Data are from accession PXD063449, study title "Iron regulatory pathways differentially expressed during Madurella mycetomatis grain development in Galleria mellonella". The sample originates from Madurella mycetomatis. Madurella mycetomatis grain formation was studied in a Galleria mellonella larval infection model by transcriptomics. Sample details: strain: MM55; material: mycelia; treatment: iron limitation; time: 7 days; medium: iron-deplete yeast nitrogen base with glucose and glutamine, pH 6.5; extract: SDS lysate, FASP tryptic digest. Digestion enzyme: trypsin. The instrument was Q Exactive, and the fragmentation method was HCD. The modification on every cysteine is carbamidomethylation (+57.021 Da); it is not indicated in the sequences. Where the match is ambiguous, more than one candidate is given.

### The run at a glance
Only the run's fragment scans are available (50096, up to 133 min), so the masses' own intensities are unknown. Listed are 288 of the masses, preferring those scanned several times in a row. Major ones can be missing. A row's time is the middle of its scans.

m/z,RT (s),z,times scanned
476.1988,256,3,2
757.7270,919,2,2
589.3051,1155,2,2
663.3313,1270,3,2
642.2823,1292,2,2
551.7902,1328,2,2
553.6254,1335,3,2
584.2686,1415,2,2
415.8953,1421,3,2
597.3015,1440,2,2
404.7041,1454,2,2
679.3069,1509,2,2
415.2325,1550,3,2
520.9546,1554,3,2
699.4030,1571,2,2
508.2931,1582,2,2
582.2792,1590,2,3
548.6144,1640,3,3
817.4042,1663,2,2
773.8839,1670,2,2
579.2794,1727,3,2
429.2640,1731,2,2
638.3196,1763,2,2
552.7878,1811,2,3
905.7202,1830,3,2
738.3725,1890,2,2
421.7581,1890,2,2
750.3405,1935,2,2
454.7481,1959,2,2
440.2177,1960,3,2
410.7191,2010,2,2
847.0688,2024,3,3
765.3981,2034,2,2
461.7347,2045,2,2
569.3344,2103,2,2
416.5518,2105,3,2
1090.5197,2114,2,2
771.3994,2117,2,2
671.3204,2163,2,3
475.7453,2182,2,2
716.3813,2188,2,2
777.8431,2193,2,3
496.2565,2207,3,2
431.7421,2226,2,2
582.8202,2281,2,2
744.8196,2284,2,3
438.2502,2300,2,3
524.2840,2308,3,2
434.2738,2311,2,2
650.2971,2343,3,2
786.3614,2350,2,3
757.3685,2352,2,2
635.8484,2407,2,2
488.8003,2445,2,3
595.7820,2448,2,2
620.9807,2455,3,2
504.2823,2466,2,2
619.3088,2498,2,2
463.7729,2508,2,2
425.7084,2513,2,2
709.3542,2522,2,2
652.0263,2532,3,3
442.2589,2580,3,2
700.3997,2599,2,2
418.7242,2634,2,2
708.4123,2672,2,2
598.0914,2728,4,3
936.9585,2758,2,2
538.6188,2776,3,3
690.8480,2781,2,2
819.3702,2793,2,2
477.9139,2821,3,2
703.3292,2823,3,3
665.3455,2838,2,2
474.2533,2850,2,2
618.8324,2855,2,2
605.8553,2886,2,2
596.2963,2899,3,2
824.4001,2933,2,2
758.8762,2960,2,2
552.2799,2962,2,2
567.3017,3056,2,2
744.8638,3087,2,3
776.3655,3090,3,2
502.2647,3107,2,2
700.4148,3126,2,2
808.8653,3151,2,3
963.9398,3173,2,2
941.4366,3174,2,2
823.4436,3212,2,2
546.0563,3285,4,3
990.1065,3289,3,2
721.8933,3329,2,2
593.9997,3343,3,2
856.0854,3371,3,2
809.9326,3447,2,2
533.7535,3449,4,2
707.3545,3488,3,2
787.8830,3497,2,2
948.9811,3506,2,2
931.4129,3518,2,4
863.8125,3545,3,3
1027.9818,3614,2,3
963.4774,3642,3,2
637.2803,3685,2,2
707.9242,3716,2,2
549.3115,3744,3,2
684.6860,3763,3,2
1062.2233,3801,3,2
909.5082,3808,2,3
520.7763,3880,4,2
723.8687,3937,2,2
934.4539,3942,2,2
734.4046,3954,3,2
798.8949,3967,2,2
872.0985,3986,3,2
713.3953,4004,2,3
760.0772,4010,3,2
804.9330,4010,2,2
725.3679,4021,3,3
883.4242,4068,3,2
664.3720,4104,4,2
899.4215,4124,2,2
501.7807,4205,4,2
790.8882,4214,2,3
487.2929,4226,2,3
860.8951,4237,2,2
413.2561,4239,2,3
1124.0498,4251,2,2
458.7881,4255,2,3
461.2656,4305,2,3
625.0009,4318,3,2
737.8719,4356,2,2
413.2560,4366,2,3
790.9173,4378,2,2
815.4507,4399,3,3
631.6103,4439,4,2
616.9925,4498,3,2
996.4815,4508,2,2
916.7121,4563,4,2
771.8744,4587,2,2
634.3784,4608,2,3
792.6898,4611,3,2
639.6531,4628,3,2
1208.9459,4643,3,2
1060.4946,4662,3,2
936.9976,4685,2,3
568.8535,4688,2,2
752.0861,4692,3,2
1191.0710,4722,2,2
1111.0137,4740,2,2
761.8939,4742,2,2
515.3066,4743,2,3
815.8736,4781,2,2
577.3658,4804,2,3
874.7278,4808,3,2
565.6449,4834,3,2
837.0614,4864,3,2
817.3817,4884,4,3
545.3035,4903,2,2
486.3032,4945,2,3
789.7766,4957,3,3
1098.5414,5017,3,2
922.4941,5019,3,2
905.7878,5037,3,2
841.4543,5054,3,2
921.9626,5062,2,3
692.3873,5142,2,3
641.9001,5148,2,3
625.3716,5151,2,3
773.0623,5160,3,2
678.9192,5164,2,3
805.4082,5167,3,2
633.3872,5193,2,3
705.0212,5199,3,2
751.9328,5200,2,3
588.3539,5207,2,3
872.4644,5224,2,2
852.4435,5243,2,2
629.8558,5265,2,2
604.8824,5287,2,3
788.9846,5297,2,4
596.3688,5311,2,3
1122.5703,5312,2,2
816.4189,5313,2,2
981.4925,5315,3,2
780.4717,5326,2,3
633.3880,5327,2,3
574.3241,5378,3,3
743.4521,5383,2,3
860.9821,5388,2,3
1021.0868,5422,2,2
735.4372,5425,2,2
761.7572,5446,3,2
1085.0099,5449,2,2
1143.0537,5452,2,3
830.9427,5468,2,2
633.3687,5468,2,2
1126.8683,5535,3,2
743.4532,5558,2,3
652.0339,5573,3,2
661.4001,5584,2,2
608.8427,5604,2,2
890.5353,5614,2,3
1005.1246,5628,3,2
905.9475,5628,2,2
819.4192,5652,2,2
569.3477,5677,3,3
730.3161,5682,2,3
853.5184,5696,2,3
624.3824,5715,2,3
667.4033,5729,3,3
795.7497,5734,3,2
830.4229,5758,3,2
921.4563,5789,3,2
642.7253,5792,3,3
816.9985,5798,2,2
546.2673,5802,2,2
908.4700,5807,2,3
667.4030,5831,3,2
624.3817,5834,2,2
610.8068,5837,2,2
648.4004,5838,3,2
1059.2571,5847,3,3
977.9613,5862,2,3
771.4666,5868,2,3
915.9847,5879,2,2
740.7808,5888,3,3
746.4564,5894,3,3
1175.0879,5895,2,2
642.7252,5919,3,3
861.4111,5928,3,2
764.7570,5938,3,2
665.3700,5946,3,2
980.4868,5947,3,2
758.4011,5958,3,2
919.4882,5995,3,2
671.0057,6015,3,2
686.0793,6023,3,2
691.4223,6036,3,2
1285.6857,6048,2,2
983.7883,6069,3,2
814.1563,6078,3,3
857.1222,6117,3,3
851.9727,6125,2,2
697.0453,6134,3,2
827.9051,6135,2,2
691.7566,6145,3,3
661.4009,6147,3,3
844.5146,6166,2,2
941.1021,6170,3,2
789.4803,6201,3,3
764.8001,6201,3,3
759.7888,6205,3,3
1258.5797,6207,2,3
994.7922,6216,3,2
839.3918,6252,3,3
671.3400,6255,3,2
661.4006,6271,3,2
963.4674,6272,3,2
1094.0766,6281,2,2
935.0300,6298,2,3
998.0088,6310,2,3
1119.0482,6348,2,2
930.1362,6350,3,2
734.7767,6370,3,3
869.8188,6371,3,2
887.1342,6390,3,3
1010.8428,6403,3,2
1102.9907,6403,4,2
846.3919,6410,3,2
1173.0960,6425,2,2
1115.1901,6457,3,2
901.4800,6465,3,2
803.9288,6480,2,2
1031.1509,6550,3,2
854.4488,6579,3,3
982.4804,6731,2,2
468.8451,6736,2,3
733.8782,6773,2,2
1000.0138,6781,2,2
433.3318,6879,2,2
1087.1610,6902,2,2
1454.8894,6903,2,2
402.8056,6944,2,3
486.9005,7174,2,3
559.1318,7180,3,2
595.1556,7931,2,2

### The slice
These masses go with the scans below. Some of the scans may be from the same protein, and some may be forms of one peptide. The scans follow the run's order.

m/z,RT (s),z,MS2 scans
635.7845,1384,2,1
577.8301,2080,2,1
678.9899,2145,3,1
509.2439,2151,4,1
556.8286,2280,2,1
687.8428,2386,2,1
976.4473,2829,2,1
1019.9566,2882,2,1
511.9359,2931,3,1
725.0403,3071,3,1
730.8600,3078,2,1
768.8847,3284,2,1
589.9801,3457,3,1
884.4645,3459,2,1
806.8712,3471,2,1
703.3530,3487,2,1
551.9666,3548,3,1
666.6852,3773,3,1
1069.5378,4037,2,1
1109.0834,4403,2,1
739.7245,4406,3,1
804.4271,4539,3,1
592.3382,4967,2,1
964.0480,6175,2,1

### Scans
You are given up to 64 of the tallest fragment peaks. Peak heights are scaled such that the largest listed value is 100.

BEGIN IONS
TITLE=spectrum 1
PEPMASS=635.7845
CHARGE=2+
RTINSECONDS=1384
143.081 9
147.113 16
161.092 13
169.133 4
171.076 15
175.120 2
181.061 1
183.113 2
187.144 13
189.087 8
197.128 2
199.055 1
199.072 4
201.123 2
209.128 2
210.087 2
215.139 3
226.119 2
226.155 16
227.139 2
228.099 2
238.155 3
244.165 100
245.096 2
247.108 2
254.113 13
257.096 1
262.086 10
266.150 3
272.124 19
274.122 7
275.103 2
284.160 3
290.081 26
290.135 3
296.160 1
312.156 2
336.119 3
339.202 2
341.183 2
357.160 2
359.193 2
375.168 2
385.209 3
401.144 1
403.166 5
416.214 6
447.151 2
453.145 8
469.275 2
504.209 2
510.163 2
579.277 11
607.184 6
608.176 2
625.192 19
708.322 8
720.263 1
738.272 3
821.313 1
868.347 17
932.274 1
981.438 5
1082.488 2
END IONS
Peptide candidates:
- TSTLCEYGDPK [very high]
Source protein: Saccharopine dehydrogenase [NADP(+), L-glutamate-forming] (MMYC01_204197, A0A175W342)
Ion assignments: 147.11 y1 | 161.09 a2 | 171.08 b2-H2O | 187.14 internal TL-CO | 189.09 b2 | 197.13 internal TL-H2O | 215.14 internal TL | 226.16 y2-H2O | 227.14 y2-NH3 | 244.17 y2 | 262.09 internal CE-CO | 272.12 b3-H2O | 274.12 internal LC | 290.08 internal CE | 290.14 b3 | 336.12 internal YGD | 341.18 y3-H2O | 357.16 internal TLC-H2O | 359.19 y3 | 375.17 internal TLC | 385.21 b4-H2O | 403.17 internal LCE | 416.21 y4 | 453.15 internal CEY | 504.21 internal TLCE | 510.16 internal CEYG | 579.28 y5 | 708.32 y6 | 868.35 y7 | 981.44 y8 | 1082.49 y9

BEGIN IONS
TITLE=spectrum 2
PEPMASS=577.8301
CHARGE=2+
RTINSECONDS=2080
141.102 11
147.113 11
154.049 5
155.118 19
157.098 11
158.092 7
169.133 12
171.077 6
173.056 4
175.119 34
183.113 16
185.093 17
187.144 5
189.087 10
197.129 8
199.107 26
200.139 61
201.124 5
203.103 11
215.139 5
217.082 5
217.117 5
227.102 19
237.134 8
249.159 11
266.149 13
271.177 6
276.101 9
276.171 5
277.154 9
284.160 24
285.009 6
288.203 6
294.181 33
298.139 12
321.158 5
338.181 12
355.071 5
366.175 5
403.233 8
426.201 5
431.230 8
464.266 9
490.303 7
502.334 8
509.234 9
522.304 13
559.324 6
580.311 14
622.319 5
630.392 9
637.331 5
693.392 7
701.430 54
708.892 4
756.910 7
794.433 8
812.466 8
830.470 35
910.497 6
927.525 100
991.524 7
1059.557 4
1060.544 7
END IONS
Peptide candidates:
- NIPEAQTIIR [very high]
Source protein: Saccharopine dehydrogenase [NADP(+), L-glutamate-forming] (MMYC01_204197, A0A175W342)
Ion assignments: 158.09 y1-NH3 | 175.12 y1 | 187.14 internal TI-CO | 197.13 internal TI-H2O | 199.11 internal PE-CO | 200.14 a2 | 215.14 internal TI | 227.10 internal PE | 271.18 y2-NH3 | 288.20 y2 | 298.14 internal PEA | 426.20 internal PEAQ | 464.27 y8^2+ | 502.33 y4 | 630.39 y5 | 701.43 y6 | 812.47 y7-H2O | 830.47 y7 | 910.50 y8-NH3 | 927.53 y8

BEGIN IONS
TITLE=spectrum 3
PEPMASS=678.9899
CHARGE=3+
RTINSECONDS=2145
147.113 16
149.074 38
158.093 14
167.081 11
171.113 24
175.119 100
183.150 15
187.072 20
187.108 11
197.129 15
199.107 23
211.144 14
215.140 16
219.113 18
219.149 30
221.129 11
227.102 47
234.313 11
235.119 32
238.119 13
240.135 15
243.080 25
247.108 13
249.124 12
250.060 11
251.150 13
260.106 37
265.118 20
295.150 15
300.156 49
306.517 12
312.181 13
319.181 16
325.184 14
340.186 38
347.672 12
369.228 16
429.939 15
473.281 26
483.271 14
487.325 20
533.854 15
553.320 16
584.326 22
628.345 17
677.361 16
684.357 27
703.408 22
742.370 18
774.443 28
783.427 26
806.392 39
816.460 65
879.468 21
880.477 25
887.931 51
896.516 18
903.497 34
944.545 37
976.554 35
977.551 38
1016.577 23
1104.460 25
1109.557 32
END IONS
Peptide candidates:
- MQYEEGERDLVMLQHR selected as M+1 [very high]
Source protein: Saccharopine dehydrogenase [NADP(+), L-glutamate-forming] (MMYC01_204197, A0A175W342)
Ion assignments: 158.09 y1-NH3 | 175.12 y1 | 243.08 b2-NH3 | 260.11 b2 | 295.15 y2-NH3 | 312.18 y2 | 553.32 y4 | 584.33 y9^2+ | 677.36 y11^2+ | 684.36 y5 | 783.43 y6 | 806.39 y13^2+ | 887.93 y14^2+ | 896.52 y7

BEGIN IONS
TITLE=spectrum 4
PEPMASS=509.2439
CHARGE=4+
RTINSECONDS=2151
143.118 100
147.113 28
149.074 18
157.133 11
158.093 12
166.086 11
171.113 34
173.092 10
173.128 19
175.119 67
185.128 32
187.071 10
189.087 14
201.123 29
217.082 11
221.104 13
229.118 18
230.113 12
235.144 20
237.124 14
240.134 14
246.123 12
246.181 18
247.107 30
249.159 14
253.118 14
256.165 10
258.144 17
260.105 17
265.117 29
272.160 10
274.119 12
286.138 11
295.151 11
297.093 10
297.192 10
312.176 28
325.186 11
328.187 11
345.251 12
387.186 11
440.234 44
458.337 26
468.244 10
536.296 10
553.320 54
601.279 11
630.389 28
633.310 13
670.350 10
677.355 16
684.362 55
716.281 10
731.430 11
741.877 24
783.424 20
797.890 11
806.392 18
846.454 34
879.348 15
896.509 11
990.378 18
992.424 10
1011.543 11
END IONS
Peptide candidates:
- MQYEEGERDLVMLQHR [very high]
Source protein: Saccharopine dehydrogenase [NADP(+), L-glutamate-forming] (MMYC01_204197, A0A175W342)
Ion assignments: 158.09 y1-NH3 | 175.12 y1 | 260.11 b2 | 295.15 y2-NH3 | 312.18 y2 | 328.19 internal DLV | 440.23 y3 | 536.30 y4-NH3 | 553.32 y4 | 677.36 y11^2+ | 684.36 y5 | 741.88 y12^2+ | 783.42 y6 | 797.89 y13-NH3^2+ | 806.39 y13^2+ | 896.51 y7 | 1011.54 y8

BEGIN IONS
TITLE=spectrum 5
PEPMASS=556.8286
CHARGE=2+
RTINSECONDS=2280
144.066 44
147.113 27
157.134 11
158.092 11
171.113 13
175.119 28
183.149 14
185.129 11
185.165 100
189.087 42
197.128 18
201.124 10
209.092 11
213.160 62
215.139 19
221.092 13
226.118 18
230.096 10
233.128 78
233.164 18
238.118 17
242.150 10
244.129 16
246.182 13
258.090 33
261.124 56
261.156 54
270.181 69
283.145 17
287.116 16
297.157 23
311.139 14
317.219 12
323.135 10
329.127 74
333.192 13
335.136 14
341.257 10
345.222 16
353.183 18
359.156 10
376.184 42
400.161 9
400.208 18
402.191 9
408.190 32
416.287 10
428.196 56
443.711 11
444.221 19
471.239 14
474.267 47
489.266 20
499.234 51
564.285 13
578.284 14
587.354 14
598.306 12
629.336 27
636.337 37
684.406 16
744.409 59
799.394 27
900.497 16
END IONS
Peptide candidates:
- LVGVPCAVAVK [very high]
Source protein: Saccharopine dehydrogenase [NADP(+), L-glutamate-forming] (MMYC01_204197, A0A175W342)
Ion assignments: 147.11 y1 | 185.17 a2 | 213.16 b2 | 242.15 internal AVA | 246.18 y2 | 270.18 b3 | 317.22 y3 | 329.13 internal PCA | 416.29 y4 | 428.20 internal VPCA | 499.23 internal PCAVA | 598.31 internal PCAVAV | 744.41 y7 | 900.50 y9
Further peaks fit a co-eluting peptide: DTPYFIDNK (2+, m/z 556.77): 261.16 y2 | 376.18 y3 | 489.27 y4 | 636.34 y5 | 799.39 y6

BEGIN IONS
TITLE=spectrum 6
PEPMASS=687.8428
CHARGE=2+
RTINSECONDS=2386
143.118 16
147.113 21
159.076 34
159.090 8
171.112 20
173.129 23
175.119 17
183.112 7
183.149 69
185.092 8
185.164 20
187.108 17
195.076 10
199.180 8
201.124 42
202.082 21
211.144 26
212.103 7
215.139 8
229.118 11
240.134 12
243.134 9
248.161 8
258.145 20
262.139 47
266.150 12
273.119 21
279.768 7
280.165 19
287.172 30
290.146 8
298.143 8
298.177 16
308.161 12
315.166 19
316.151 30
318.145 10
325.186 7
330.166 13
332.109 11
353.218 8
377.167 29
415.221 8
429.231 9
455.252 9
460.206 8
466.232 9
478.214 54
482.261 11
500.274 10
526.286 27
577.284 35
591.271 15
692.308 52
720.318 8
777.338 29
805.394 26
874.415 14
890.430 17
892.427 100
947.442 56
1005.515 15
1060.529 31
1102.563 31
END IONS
Peptide candidates:
- SANPISLDVTDDK [very high]
Source protein: Saccharopine dehydrogenase [NADP(+), L-glutamate-forming] (MMYC01_204197, A0A175W342)
Ion assignments: 147.11 y1 | 159.08 b2 | 262.14 y2 | 273.12 b3 | 280.17 internal PIS-H2O | 298.18 internal PIS | 316.15 internal SLD | 325.19 internal NPI | 332.11 internal TDD | 377.17 y3 | 415.22 internal SLDV | 460.21 y4-H2O | 466.23 b5-NH3 | 478.21 y4 | 526.29 internal PISLD | 577.28 y5 | 692.31 y6 | 805.39 y7 | 874.42 y8-H2O | 892.43 y8 | 1005.52 y9 | 1102.56 y10

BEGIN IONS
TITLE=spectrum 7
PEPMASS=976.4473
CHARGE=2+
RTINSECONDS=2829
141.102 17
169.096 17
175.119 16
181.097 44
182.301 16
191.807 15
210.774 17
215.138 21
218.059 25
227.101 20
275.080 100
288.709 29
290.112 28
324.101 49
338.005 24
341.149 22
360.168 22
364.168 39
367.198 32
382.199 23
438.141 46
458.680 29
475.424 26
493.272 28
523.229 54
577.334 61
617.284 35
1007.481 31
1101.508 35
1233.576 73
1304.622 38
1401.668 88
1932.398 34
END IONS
Peptide candidates:
- YCGGLPAPENSDNPLGYK [high]
Source protein: Saccharopine dehydrogenase [NADP(+), L-glutamate-forming] (MMYC01_204197, A0A175W342)
Ion assignments: 275.08 internal CGG | 324.10 b2 | 341.15 internal PEN | 367.20 y3 | 438.14 b4 | 577.33 y5 | 617.28 y11^2+ | 1007.48 y9 | 1233.58 y11 | 1304.62 y12 | 1401.67 y13

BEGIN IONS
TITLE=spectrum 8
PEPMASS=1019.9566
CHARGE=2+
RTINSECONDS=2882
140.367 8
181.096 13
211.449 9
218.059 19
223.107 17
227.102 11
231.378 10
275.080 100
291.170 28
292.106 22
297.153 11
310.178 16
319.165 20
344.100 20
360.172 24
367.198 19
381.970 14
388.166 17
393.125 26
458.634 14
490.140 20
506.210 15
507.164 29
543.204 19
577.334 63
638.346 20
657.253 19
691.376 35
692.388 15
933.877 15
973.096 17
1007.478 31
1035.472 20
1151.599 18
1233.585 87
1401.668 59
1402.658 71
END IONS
Compared with scan 7, the neutral mass is about 87.02 Da heavier. Recurring here: that scan's y3, y5, y9, y11 and y13.
Peptide candidates:
- SYCGGLPAPENSDNPLGYK [high]
Source protein: Saccharopine dehydrogenase [NADP(+), L-glutamate-forming] (MMYC01_204197, A0A175W342)
Ion assignments: 223.11 a2 | 275.08 internal CGG | 310.18 y2 | 367.20 y3 | 388.17 internal CGGL | 393.13 b3-H2O | 507.16 b5-H2O | 543.20 internal PENSD | 577.33 y5 | 657.25 internal PENSDN | 691.38 y6 | 1007.48 y9 | 1233.59 y11 | 1401.67 y13

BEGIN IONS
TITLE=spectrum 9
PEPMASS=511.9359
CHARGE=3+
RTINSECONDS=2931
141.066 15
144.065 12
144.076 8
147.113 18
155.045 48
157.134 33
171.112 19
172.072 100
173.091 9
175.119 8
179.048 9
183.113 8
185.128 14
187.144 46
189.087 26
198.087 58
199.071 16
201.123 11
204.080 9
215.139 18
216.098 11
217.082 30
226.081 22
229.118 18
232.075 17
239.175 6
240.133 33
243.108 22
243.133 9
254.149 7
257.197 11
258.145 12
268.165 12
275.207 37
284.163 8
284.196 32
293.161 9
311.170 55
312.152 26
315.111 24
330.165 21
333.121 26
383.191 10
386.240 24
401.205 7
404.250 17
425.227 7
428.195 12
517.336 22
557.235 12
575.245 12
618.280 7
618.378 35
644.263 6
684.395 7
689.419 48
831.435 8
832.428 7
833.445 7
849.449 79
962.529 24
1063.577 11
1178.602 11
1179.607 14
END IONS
Peptide candidates:
- GNALDTLCATLEKK [very high]
Source protein: Saccharopine dehydrogenase [NADP(+), L-glutamate-forming] (MMYC01_204197, A0A175W342)
Ion assignments: 144.08 a2 | 147.11 y1 | 155.05 b2-NH3 | 157.13 internal AL-CO | 172.07 b2 | 173.09 internal AT | 185.13 internal AL | 187.14 internal TL-CO | 189.09 internal DT-CO | 199.07 internal DT-H2O | 201.12 internal LD-CO | 204.08 internal CA-CO | 215.14 internal TL | 217.08 internal DT | 226.08 b3-NH3 | 229.12 internal LD | 232.08 internal CA | 240.13 internal EK-H2O | 243.11 b3 | 243.13 internal LE | 257.20 y2-H2O | 258.15 internal EK | 275.21 y2 | 312.15 internal LDT-H2O | 315.11 internal CAT-H2O | 330.17 internal LDT | 333.12 internal CAT | 386.24 y3-H2O | 401.21 internal ALDT | 404.25 y3 | 425.23 y7^2+ | 517.34 y4 | 618.38 y5 | 689.42 y6 | 831.44 y7-H2O | 832.43 y7-NH3 | 849.45 y7 | 962.53 y8 | 1063.58 y9 | 1178.60 y10 | 1179.61 y10 13C

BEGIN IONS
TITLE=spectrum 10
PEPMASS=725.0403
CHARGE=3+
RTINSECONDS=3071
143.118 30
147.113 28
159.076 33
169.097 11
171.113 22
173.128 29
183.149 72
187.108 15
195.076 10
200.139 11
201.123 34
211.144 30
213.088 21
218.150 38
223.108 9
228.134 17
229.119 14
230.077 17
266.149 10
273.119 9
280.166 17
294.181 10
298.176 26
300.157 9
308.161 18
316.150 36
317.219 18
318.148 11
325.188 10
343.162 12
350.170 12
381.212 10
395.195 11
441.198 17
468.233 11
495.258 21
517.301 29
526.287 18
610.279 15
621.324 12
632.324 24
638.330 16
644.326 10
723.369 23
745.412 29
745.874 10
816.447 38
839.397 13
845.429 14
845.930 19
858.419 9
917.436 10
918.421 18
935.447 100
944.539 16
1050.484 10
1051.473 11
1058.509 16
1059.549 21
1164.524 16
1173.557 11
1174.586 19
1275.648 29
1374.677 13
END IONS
Peptide candidates:
- SANPISLDVTDDKALDAEVAK selected as M+1 [very high]
Source protein: Saccharopine dehydrogenase [NADP(+), L-glutamate-forming] (MMYC01_204197, A0A175W342)
Ion assignments: 147.11 y1 | 159.08 b2 | 200.14 y2-H2O | 201.12 y2-NH3 | 218.15 y2 | 273.12 b3 | 280.17 internal PIS-H2O | 298.18 internal PIS | 300.16 internal ALD | 316.15 internal SLD | 317.22 y3 | 325.19 internal NPI | 517.30 y5 | 526.29 internal PISLD | 632.32 y6 | 638.33 y12^2+ | 745.41 y7 | 816.45 y8 | 845.43 y16^2+ | 845.93 y16^2+ 13C | 944.54 y9 | 1174.59 y11 | 1275.65 y12

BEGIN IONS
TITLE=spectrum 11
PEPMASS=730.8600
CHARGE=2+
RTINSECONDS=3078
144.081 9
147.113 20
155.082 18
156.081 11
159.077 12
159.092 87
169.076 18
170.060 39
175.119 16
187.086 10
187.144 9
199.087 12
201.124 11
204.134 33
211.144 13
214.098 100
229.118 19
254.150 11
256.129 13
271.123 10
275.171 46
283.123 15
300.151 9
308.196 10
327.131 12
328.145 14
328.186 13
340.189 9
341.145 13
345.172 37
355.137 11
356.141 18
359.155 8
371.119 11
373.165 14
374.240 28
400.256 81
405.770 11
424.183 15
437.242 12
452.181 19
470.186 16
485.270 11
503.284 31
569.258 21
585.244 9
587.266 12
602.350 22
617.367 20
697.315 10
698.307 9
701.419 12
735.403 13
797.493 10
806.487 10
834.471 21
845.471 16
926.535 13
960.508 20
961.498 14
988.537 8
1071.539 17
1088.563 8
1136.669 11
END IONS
Peptide candidates:
- WWQDGSVVEVAGK [very high]
Source protein: Saccharopine dehydrogenase [NADP(+), L-glutamate-forming] (MMYC01_204197, A0A175W342)
Ion assignments: 147.11 y1 | 159.09 immonium W | 204.13 y2 | 275.17 y3 | 328.19 internal VVE | 345.17 a2 | 359.16 internal DGSV | 373.17 b2 | 374.24 y4 | 485.27 y5-H2O | 503.28 y5 | 602.35 y6 | 701.42 y7 | 845.47 y9 | 960.51 y10 | 1071.54 y11-NH3 | 1088.56 y11

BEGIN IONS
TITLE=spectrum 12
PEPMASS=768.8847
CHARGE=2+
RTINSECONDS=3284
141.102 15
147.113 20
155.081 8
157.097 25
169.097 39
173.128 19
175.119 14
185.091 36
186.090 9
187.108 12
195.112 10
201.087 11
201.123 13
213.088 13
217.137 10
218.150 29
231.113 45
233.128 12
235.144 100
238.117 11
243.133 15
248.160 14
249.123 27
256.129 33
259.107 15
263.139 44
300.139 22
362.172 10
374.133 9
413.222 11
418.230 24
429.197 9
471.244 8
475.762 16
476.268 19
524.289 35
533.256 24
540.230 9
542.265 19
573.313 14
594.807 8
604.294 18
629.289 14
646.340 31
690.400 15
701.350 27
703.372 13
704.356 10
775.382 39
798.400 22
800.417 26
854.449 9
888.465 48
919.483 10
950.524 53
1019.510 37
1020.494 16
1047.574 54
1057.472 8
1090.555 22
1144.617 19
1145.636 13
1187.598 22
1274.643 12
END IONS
Peptide candidates:
- YVSPAMLELDAEAK [very high]
Source protein: Saccharopine dehydrogenase [NADP(+), L-glutamate-forming] (MMYC01_204197, A0A175W342)
Ion assignments: 147.11 y1 | 201.12 y2-NH3 | 218.15 y2 | 235.14 a2 | 238.12 internal SPA-H2O | 256.13 internal SPA | 263.14 b2 | 300.14 internal PAM | 413.22 internal PAML | 418.23 y4 | 429.20 internal ELDA | 471.24 internal LELD | 533.26 y5 | 542.27 internal PAMLE | 646.34 y6 | 775.38 y7 | 888.47 y8 | 1019.51 y9 | 1187.60 y11

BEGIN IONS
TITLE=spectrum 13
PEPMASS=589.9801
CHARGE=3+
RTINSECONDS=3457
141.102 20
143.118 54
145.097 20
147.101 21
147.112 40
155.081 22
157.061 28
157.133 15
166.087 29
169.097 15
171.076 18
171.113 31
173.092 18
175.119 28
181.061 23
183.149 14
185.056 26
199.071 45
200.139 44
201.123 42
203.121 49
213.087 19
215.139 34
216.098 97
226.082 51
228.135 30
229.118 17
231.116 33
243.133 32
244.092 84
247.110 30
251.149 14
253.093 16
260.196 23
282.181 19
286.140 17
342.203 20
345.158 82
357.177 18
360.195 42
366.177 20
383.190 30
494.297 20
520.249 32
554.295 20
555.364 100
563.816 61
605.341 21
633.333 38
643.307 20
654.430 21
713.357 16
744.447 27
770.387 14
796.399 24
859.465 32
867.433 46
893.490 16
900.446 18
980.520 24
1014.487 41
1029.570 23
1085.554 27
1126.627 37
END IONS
Peptide candidates:
- NEIGLDPGIDHLYAIK [very high]
Source protein: Saccharopine dehydrogenase [NADP(+), L-glutamate-forming] (MMYC01_204197, A0A175W342)
Ion assignments: 147.11 y1 | 216.10 a2 | 226.08 b2-H2O | 244.09 b2 | 260.20 y2 | 286.14 internal GLD | 357.18 b3 | 366.18 internal IDH | 383.19 internal GLDP | 494.30 y4 | 520.25 internal PGIDH | 563.82 y10^2+ | 633.33 internal PGIDHL | 744.45 y6 | 859.47 y7 | 1029.57 y9 | 1126.63 y10

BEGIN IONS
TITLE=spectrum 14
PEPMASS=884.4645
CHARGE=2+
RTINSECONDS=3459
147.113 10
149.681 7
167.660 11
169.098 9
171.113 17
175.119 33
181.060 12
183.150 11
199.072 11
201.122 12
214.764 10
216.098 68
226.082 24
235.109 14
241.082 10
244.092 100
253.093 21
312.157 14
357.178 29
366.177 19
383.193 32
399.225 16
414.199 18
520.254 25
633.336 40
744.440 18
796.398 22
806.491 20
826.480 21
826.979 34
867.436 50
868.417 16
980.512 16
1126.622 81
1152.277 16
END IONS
The same neutral mass as scan 13, at another charge and at about the same time. Shared peaks include scan 13's b2, b3, y1, y6 and y10.
Peptide candidates:
- NEIGLDPGIDHLYAIK [high]
Source protein: Saccharopine dehydrogenase [NADP(+), L-glutamate-forming] (MMYC01_204197, A0A175W342)
Ion assignments: 147.11 y1 | 171.11 internal IG | 216.10 a2 | 226.08 b2-H2O | 235.11 internal YA | 244.09 b2 | 253.09 internal DH | 357.18 b3 | 366.18 internal IDH | 383.19 internal GLDP | 399.23 internal IGLD | 414.20 b4 | 520.25 internal PGIDH | 633.34 internal PGIDHL | 744.44 y6 | 1126.62 y10

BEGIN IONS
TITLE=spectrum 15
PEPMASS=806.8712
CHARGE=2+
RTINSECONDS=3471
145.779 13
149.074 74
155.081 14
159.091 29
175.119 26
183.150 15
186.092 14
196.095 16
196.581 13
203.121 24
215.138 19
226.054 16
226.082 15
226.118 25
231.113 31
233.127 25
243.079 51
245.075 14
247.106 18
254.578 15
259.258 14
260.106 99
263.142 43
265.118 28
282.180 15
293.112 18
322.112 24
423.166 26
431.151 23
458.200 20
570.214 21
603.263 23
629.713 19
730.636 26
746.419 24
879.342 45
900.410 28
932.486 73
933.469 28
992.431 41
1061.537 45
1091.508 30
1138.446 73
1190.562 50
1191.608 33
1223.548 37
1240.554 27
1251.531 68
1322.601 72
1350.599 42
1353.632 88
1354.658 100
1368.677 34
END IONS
Peptide candidates:
- MQYEEGERDLVML [very high]
Source protein: Saccharopine dehydrogenase [NADP(+), L-glutamate-forming] (MMYC01_204197, A0A175W342)
Ion assignments: 243.08 b2-NH3 | 260.11 b2 | 263.14 y2 | 423.17 b3 | 458.20 internal GERD | 746.42 y6 | 932.49 y8 | 1061.54 y9 | 1138.45 b9 | 1190.56 y10 | 1251.53 b10 | 1322.60 a11 | 1350.60 b11 | 1353.63 y11

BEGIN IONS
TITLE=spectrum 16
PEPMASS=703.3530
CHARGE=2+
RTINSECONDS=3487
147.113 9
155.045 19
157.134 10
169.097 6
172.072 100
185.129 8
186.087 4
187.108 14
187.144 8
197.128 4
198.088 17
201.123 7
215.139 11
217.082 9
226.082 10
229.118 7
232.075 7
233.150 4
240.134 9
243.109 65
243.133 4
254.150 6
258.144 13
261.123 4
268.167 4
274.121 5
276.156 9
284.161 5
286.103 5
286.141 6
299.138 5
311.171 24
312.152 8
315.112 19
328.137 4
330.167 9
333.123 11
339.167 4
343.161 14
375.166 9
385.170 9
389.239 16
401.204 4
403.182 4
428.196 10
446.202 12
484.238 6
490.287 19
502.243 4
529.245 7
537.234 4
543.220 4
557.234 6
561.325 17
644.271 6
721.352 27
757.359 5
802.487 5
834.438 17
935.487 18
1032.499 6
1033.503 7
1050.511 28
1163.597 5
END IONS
Relative to scan 9, this peptide measures about 128.09 Da lighter. The peaks in common include scan 9's b2, b3 and y1. Moved by the same mass: that scan's y3 to 276.16 (y2 here), y4 to 389.24 (y3 here), y5 to 490.29 (y4 here), y6 to 561.33 (y5 here), y7 to 721.35 (y6 here).
Peptide candidates:
- GNALDTLCATLEK [very high]
Source protein: Saccharopine dehydrogenase [NADP(+), L-glutamate-forming] (MMYC01_204197, A0A175W342)
Ion assignments: 147.11 y1 | 155.05 b2-NH3 | 157.13 internal AL-CO | 172.07 b2 | 185.13 internal AL | 186.09 internal NA | 187.14 internal TL-CO | 197.13 internal TL-H2O | 201.12 internal LD-CO | 215.14 internal TL | 217.08 internal DT | 226.08 b3-NH3 | 229.12 internal LD | 232.08 internal CA | 243.11 b3 | 243.13 internal LE | 258.14 y2-H2O | 274.12 internal LC | 276.16 y2 | 315.11 internal CAT-H2O | 330.17 internal LDT | 333.12 internal CAT | 339.17 b4-NH3 | 389.24 y3 | 401.20 internal ALDT | 490.29 y4 | 561.33 y5 | 721.35 y6 | 834.44 y7 | 935.49 y8 | 1032.50 y9-H2O | 1033.50 y9-H2O 13C | 1050.51 y9 | 1163.60 y10

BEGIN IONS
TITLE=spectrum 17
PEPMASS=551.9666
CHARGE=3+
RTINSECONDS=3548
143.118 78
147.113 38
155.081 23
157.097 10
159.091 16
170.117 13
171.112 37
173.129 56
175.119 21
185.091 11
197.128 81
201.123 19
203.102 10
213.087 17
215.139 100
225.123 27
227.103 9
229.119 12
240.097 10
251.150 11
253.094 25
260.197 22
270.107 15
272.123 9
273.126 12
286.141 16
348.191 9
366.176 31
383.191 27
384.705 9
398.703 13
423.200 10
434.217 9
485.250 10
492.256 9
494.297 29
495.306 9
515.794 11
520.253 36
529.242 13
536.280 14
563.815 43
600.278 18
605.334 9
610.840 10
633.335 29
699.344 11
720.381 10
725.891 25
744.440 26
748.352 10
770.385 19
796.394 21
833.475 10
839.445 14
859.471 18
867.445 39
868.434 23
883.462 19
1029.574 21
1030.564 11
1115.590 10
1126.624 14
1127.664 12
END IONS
Relative to scan 14, the neutral mass is about 114.04 Da lighter. Recurring here: that scan's y1, y6 and y10.
Peptide candidates:
- EIGLDPGIDHLYAIK [very high]
Source protein: Saccharopine dehydrogenase [NADP(+), L-glutamate-forming] (MMYC01_204197, A0A175W342)
Ion assignments: 147.11 y1 | 215.14 a2 | 225.12 b2-H2O | 260.20 y2 | 270.11 internal DPG | 286.14 internal GLD | 348.19 internal LYA | 366.18 internal IDH | 383.19 internal GLDP | 423.20 internal GIDH | 485.25 internal HLYA | 494.30 y4 | 520.25 internal PGIDH | 529.24 internal DHLY | 563.82 y10^2+ | 633.34 internal PGIDHL | 744.44 y6 | 859.47 y7 | 1029.57 y9 | 1126.62 y10

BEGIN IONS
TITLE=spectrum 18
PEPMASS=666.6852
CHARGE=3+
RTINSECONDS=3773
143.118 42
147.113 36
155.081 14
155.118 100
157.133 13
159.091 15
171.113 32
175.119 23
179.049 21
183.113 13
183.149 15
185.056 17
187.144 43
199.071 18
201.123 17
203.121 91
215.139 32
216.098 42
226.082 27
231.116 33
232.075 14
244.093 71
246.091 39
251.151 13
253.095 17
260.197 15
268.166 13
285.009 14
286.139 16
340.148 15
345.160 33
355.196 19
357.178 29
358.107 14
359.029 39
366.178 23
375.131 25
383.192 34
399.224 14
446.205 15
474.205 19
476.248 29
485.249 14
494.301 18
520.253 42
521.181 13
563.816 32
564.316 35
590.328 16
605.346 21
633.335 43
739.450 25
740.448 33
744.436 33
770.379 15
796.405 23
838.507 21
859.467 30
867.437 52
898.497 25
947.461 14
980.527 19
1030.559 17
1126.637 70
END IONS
Compared with scan 13, this peptide measures about 230.12 Da heavier. The peaks in common include scan 13's y1, y2, y4, y6, y7 and y10^2+. Moved by the same mass: that scan's b2 to 474.21 (b4 here).
Peptide candidates:
- VMNEIGLDPGIDHLYAIK [very high]
Source protein: Saccharopine dehydrogenase [NADP(+), L-glutamate-forming] (MMYC01_204197, A0A175W342)
Ion assignments: 147.11 y1 | 203.12 a2 | 231.12 b2 | 260.20 y2 | 268.17 internal PGI | 286.14 internal GLD | 345.16 b3 | 357.18 internal NEI | 366.18 internal IDH | 375.13 internal MNE | 383.19 internal GLDP | 399.22 internal IGLD | 446.21 a4 | 474.21 b4 | 485.25 internal HLYA | 494.30 y4 | 520.25 internal PGIDH | 563.82 y10^2+ | 564.32 y10^2+ 13C | 633.34 internal PGIDHL | 744.44 y6 | 859.47 y7

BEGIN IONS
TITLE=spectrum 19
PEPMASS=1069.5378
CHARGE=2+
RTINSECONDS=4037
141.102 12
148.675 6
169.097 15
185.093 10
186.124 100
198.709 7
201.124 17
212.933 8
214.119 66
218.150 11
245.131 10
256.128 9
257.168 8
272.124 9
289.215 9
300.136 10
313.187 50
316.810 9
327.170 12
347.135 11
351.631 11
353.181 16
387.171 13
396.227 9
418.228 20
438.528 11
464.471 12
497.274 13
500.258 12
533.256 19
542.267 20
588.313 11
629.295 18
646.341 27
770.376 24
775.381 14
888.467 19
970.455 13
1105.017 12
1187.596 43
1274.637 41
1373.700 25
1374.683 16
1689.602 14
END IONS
Relative to scan 12, this peptide measures about 601.31 Da heavier. Recurring here: that scan's y2, y4, y5, y6, y7, y8 and y11.
Peptide candidates:
- NVVTTSYVSPAMLELDAEAK [very high]
Source protein: Saccharopine dehydrogenase [NADP(+), L-glutamate-forming] (MMYC01_204197, A0A175W342)
Ion assignments: 141.10 internal PA-CO | 169.10 internal PA | 185.09 internal SP | 186.12 a2 | 201.12 y2-NH3 | 214.12 b2 | 218.15 y2 | 245.13 internal ML | 256.13 internal SPA | 272.12 internal AEA | 300.14 internal PAM | 313.19 b3 | 387.17 internal SPAM | 396.23 b4-H2O | 418.23 y4 | 497.27 b5-H2O | 533.26 y5 | 542.27 internal PAMLE | 646.34 y6 | 775.38 y7 | 888.47 y8 | 1187.60 y11 | 1274.64 y12 | 1373.70 y13

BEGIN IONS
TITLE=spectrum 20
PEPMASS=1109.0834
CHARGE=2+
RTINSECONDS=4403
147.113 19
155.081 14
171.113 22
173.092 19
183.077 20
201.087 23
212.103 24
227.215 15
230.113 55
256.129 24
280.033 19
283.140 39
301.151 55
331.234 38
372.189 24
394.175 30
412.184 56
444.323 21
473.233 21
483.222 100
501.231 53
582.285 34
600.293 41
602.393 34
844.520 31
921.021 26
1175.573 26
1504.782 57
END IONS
Peptide candidates:
- EATQAVIGATSSAADLESAILAK [high]
Source protein: Saccharopine dehydrogenase [NADP(+), L-glutamate-forming] (MMYC01_204197, A0A175W342)
Ion assignments: 147.11 y1 | 171.11 internal AV | 173.09 a2 | 183.08 b2-H2O | 201.09 b2 | 212.10 internal TQ-H2O | 230.11 internal TQ | 283.14 internal ATQ-H2O | 301.15 internal ATQ | 331.23 y3 | 372.19 internal ATQA | 412.18 b4-H2O | 444.32 y4 | 473.23 a5 | 483.22 b5-H2O | 501.23 b5 | 582.29 b6-H2O | 600.29 b6 | 602.39 y6 | 844.52 y8 | 1504.78 y16

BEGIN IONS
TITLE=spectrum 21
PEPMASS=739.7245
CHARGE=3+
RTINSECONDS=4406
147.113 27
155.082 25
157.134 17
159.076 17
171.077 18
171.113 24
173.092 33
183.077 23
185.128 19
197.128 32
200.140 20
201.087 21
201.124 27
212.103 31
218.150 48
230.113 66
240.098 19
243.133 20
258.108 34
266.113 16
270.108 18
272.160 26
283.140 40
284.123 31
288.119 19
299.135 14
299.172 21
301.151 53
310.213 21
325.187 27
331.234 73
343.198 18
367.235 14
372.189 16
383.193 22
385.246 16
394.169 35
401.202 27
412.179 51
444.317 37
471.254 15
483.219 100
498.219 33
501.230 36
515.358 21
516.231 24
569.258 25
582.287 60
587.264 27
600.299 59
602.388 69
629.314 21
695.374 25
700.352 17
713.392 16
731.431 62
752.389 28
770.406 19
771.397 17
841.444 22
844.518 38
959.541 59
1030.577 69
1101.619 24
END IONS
Same neutral mass as scan 20, at another charge and at about the same time. Shared peaks include that scan's b2, b5, b6, y1, y3, y4, y6 and y8.
Peptide candidates:
- EATQAVIGATSSAADLESAILAK [very high]
Source protein: Saccharopine dehydrogenase [NADP(+), L-glutamate-forming] (MMYC01_204197, A0A175W342)
Ion assignments: 147.11 y1 | 157.13 internal AI-CO | 159.08 internal SA | 171.11 internal AV | 173.09 a2 | 183.08 b2-H2O | 185.13 internal AI | 200.14 y2-H2O | 201.09 b2 | 201.12 y2-NH3 | 212.10 internal TQ-H2O | 218.15 y2 | 230.11 internal TQ | 243.13 internal LE | 258.11 internal AAD | 270.11 internal ESA-H2O | 272.16 internal SAI | 283.14 internal ATQ-H2O | 284.12 b3-H2O | 288.12 internal ESA | 299.17 internal QAV | 301.15 internal ATQ | 331.23 y3 | 343.20 internal IGAT | 372.19 internal ATQA | 385.25 internal SAIL | 401.20 internal LESA | 412.18 b4-H2O | 444.32 y4 | 483.22 b5-H2O | 501.23 b5 | 515.36 y5 | 582.29 b6-H2O | 600.30 b6 | 602.39 y6 | 695.37 b7-H2O | 713.39 b7 | 731.43 y7 | 752.39 b8-H2O | 770.41 b8 | 841.44 b9 | 844.52 y8 | 959.54 y9 | 1030.58 y10 | 1101.62 y11

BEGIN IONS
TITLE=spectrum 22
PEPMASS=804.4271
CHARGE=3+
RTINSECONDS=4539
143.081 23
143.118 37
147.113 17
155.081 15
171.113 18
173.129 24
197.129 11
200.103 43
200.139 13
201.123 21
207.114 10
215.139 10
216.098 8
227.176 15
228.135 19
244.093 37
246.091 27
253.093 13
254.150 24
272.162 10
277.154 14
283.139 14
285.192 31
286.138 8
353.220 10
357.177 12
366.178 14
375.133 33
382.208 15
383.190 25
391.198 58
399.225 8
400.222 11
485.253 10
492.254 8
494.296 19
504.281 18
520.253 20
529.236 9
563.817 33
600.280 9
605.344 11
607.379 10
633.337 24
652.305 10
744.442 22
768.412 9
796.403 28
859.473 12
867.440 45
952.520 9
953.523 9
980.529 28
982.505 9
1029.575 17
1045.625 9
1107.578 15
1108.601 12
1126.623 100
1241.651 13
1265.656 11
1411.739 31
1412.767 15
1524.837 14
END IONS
Against scan 18, this peptide measures about 413.23 Da heavier. Shared peaks include that scan's y1, y4, y6, y7 and y10^2+.
Peptide candidates:
- AAGITVMNEIGLDPGIDHLYAIK [very high]
Source protein: Saccharopine dehydrogenase [NADP(+), L-glutamate-forming] (MMYC01_204197, A0A175W342)
Ion assignments: 143.08 b2 | 147.11 y1 | 200.10 b3 | 254.15 internal GIT-H2O | 272.16 internal GIT | 286.14 internal GLD | 357.18 internal NEI | 366.18 internal IDH | 375.13 internal MNE | 383.19 internal GLDP | 399.23 internal IGLD | 485.25 internal HLYA | 494.30 y4 | 520.25 internal PGIDH | 563.82 y10^2+ | 607.38 y5 | 633.34 internal PGIDHL | 744.44 y6 | 859.47 y7 | 982.51 b10-H2O | 1029.58 y9 | 1126.62 y10 | 1241.65 y11 | 1524.84 y14

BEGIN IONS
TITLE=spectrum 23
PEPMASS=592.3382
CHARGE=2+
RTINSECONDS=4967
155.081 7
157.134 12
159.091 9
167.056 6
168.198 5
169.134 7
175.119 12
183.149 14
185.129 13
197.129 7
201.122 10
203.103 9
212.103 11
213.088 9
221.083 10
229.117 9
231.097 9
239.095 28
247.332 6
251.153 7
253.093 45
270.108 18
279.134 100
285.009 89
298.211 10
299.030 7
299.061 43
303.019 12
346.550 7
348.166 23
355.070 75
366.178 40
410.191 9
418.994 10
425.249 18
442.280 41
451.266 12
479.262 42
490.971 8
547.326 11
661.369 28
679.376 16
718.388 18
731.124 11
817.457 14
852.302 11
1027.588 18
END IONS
Peptide candidates:
- HDLIISLIPY [very high]
Source protein: Saccharopine dehydrogenase [NADP(+), L-glutamate-forming] (MMYC01_204197, A0A175W342)
Ion assignments: 253.09 b2 | 279.13 y2 | 348.17 b3-H2O | 366.18 b3 | 451.27 a4 | 479.26 b4 | 661.37 b6-H2O | 679.38 b6

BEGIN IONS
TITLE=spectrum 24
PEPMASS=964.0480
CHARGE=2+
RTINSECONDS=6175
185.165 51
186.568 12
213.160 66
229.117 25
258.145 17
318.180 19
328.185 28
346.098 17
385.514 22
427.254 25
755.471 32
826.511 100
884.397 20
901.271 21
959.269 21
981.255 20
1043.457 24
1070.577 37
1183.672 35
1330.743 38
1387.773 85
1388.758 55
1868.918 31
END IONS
Peptide candidates:
- VLVDIGFLEDAPLGILSR [high]
Source protein: Saccharopine dehydrogenase [NADP(+), L-glutamate-forming] (MMYC01_204197, A0A175W342)
Ion assignments: 185.17 a2 | 213.16 b2 | 229.12 internal DI | 318.18 internal IGF | 328.19 internal LVD | 427.25 b4 | 755.47 y7 | 826.51 y8 | 1070.58 y10 | 1183.67 y11 | 1330.74 y12 | 1387.77 y13

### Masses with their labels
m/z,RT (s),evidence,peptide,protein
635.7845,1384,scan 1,TSTLCEYGDPK,"Saccharopine dehydrogenase [NADP(+), L-glutamate-forming] (A0A175W342)"
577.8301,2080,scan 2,NIPEAQTIIR,"Saccharopine dehydrogenase [NADP(+), L-glutamate-forming] (A0A175W342)"
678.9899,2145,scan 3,MQYEEGERDLVMLQHR selected as M+1,"Saccharopine dehydrogenase [NADP(+), L-glutamate-forming] (A0A175W342)"
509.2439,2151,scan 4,MQYEEGERDLVMLQHR,"Saccharopine dehydrogenase [NADP(+), L-glutamate-forming] (A0A175W342)"
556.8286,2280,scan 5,LVGVPCAVAVK,"Saccharopine dehydrogenase [NADP(+), L-glutamate-forming] (A0A175W342)"
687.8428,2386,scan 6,SANPISLDVTDDK,"Saccharopine dehydrogenase [NADP(+), L-glutamate-forming] (A0A175W342)"
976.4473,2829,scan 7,YCGGLPAPENSDNPLGYK,"Saccharopine dehydrogenase [NADP(+), L-glutamate-forming] (A0A175W342)"
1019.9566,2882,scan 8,SYCGGLPAPENSDNPLGYK,"Saccharopine dehydrogenase [NADP(+), L-glutamate-forming] (A0A175W342)"
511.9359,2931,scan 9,GNALDTLCATLEKK,"Saccharopine dehydrogenase [NADP(+), L-glutamate-forming] (A0A175W342)"
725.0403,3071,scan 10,SANPISLDVTDDKALDAEVAK selected as M+1,"Saccharopine dehydrogenase [NADP(+), L-glutamate-forming] (A0A175W342)"
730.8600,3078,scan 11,WWQDGSVVEVAGK,"Saccharopine dehydrogenase [NADP(+), L-glutamate-forming] (A0A175W342)"
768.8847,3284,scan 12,YVSPAMLELDAEAK,"Saccharopine dehydrogenase [NADP(+), L-glutamate-forming] (A0A175W342)"
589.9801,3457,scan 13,NEIGLDPGIDHLYAIK,"Saccharopine dehydrogenase [NADP(+), L-glutamate-forming] (A0A175W342)"
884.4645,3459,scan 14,NEIGLDPGIDHLYAIK,"Saccharopine dehydrogenase [NADP(+), L-glutamate-forming] (A0A175W342)"
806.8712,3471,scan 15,MQYEEGERDLVML,"Saccharopine dehydrogenase [NADP(+), L-glutamate-forming] (A0A175W342)"
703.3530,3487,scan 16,GNALDTLCATLEK,"Saccharopine dehydrogenase [NADP(+), L-glutamate-forming] (A0A175W342)"
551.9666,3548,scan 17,EIGLDPGIDHLYAIK,"Saccharopine dehydrogenase [NADP(+), L-glutamate-forming] (A0A175W342)"
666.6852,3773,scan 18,VMNEIGLDPGIDHLYAIK,"Saccharopine dehydrogenase [NADP(+), L-glutamate-forming] (A0A175W342)"
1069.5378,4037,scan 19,NVVTTSYVSPAMLELDAEAK,"Saccharopine dehydrogenase [NADP(+), L-glutamate-forming] (A0A175W342)"
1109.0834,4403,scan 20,EATQAVIGATSSAADLESAILAK,"Saccharopine dehydrogenase [NADP(+), L-glutamate-forming] (A0A175W342)"
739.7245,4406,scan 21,EATQAVIGATSSAADLESAILAK,"Saccharopine dehydrogenase [NADP(+), L-glutamate-forming] (A0A175W342)"
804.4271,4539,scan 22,AAGITVMNEIGLDPGIDHLYAIK,"Saccharopine dehydrogenase [NADP(+), L-glutamate-forming] (A0A175W342)"
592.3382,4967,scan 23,HDLIISLIPY,"Saccharopine dehydrogenase [NADP(+), L-glutamate-forming] (A0A175W342)"
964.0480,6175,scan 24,VLVDIGFLEDAPLGILSR,"Saccharopine dehydrogenase [NADP(+), L-glutamate-forming] (A0A175W342)"

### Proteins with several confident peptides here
- Scans 1, 2, 3, 4, 5, 6, 7, 8, 9, 10, 11, 12, 13, 14, 15, 16, 17, 18, 19, 20, 21, 22, 23 and 24: 21 peptides of Saccharopine dehydrogenase [NADP(+), L-glutamate-forming] (MMYC01_204197, A0A175W342). These scans cover residues 49-79, 95-137, 154-172, 190-202, 235-244, 258-275, 281-303, 334-363, 377-387 and 395-405 of its 461 residues.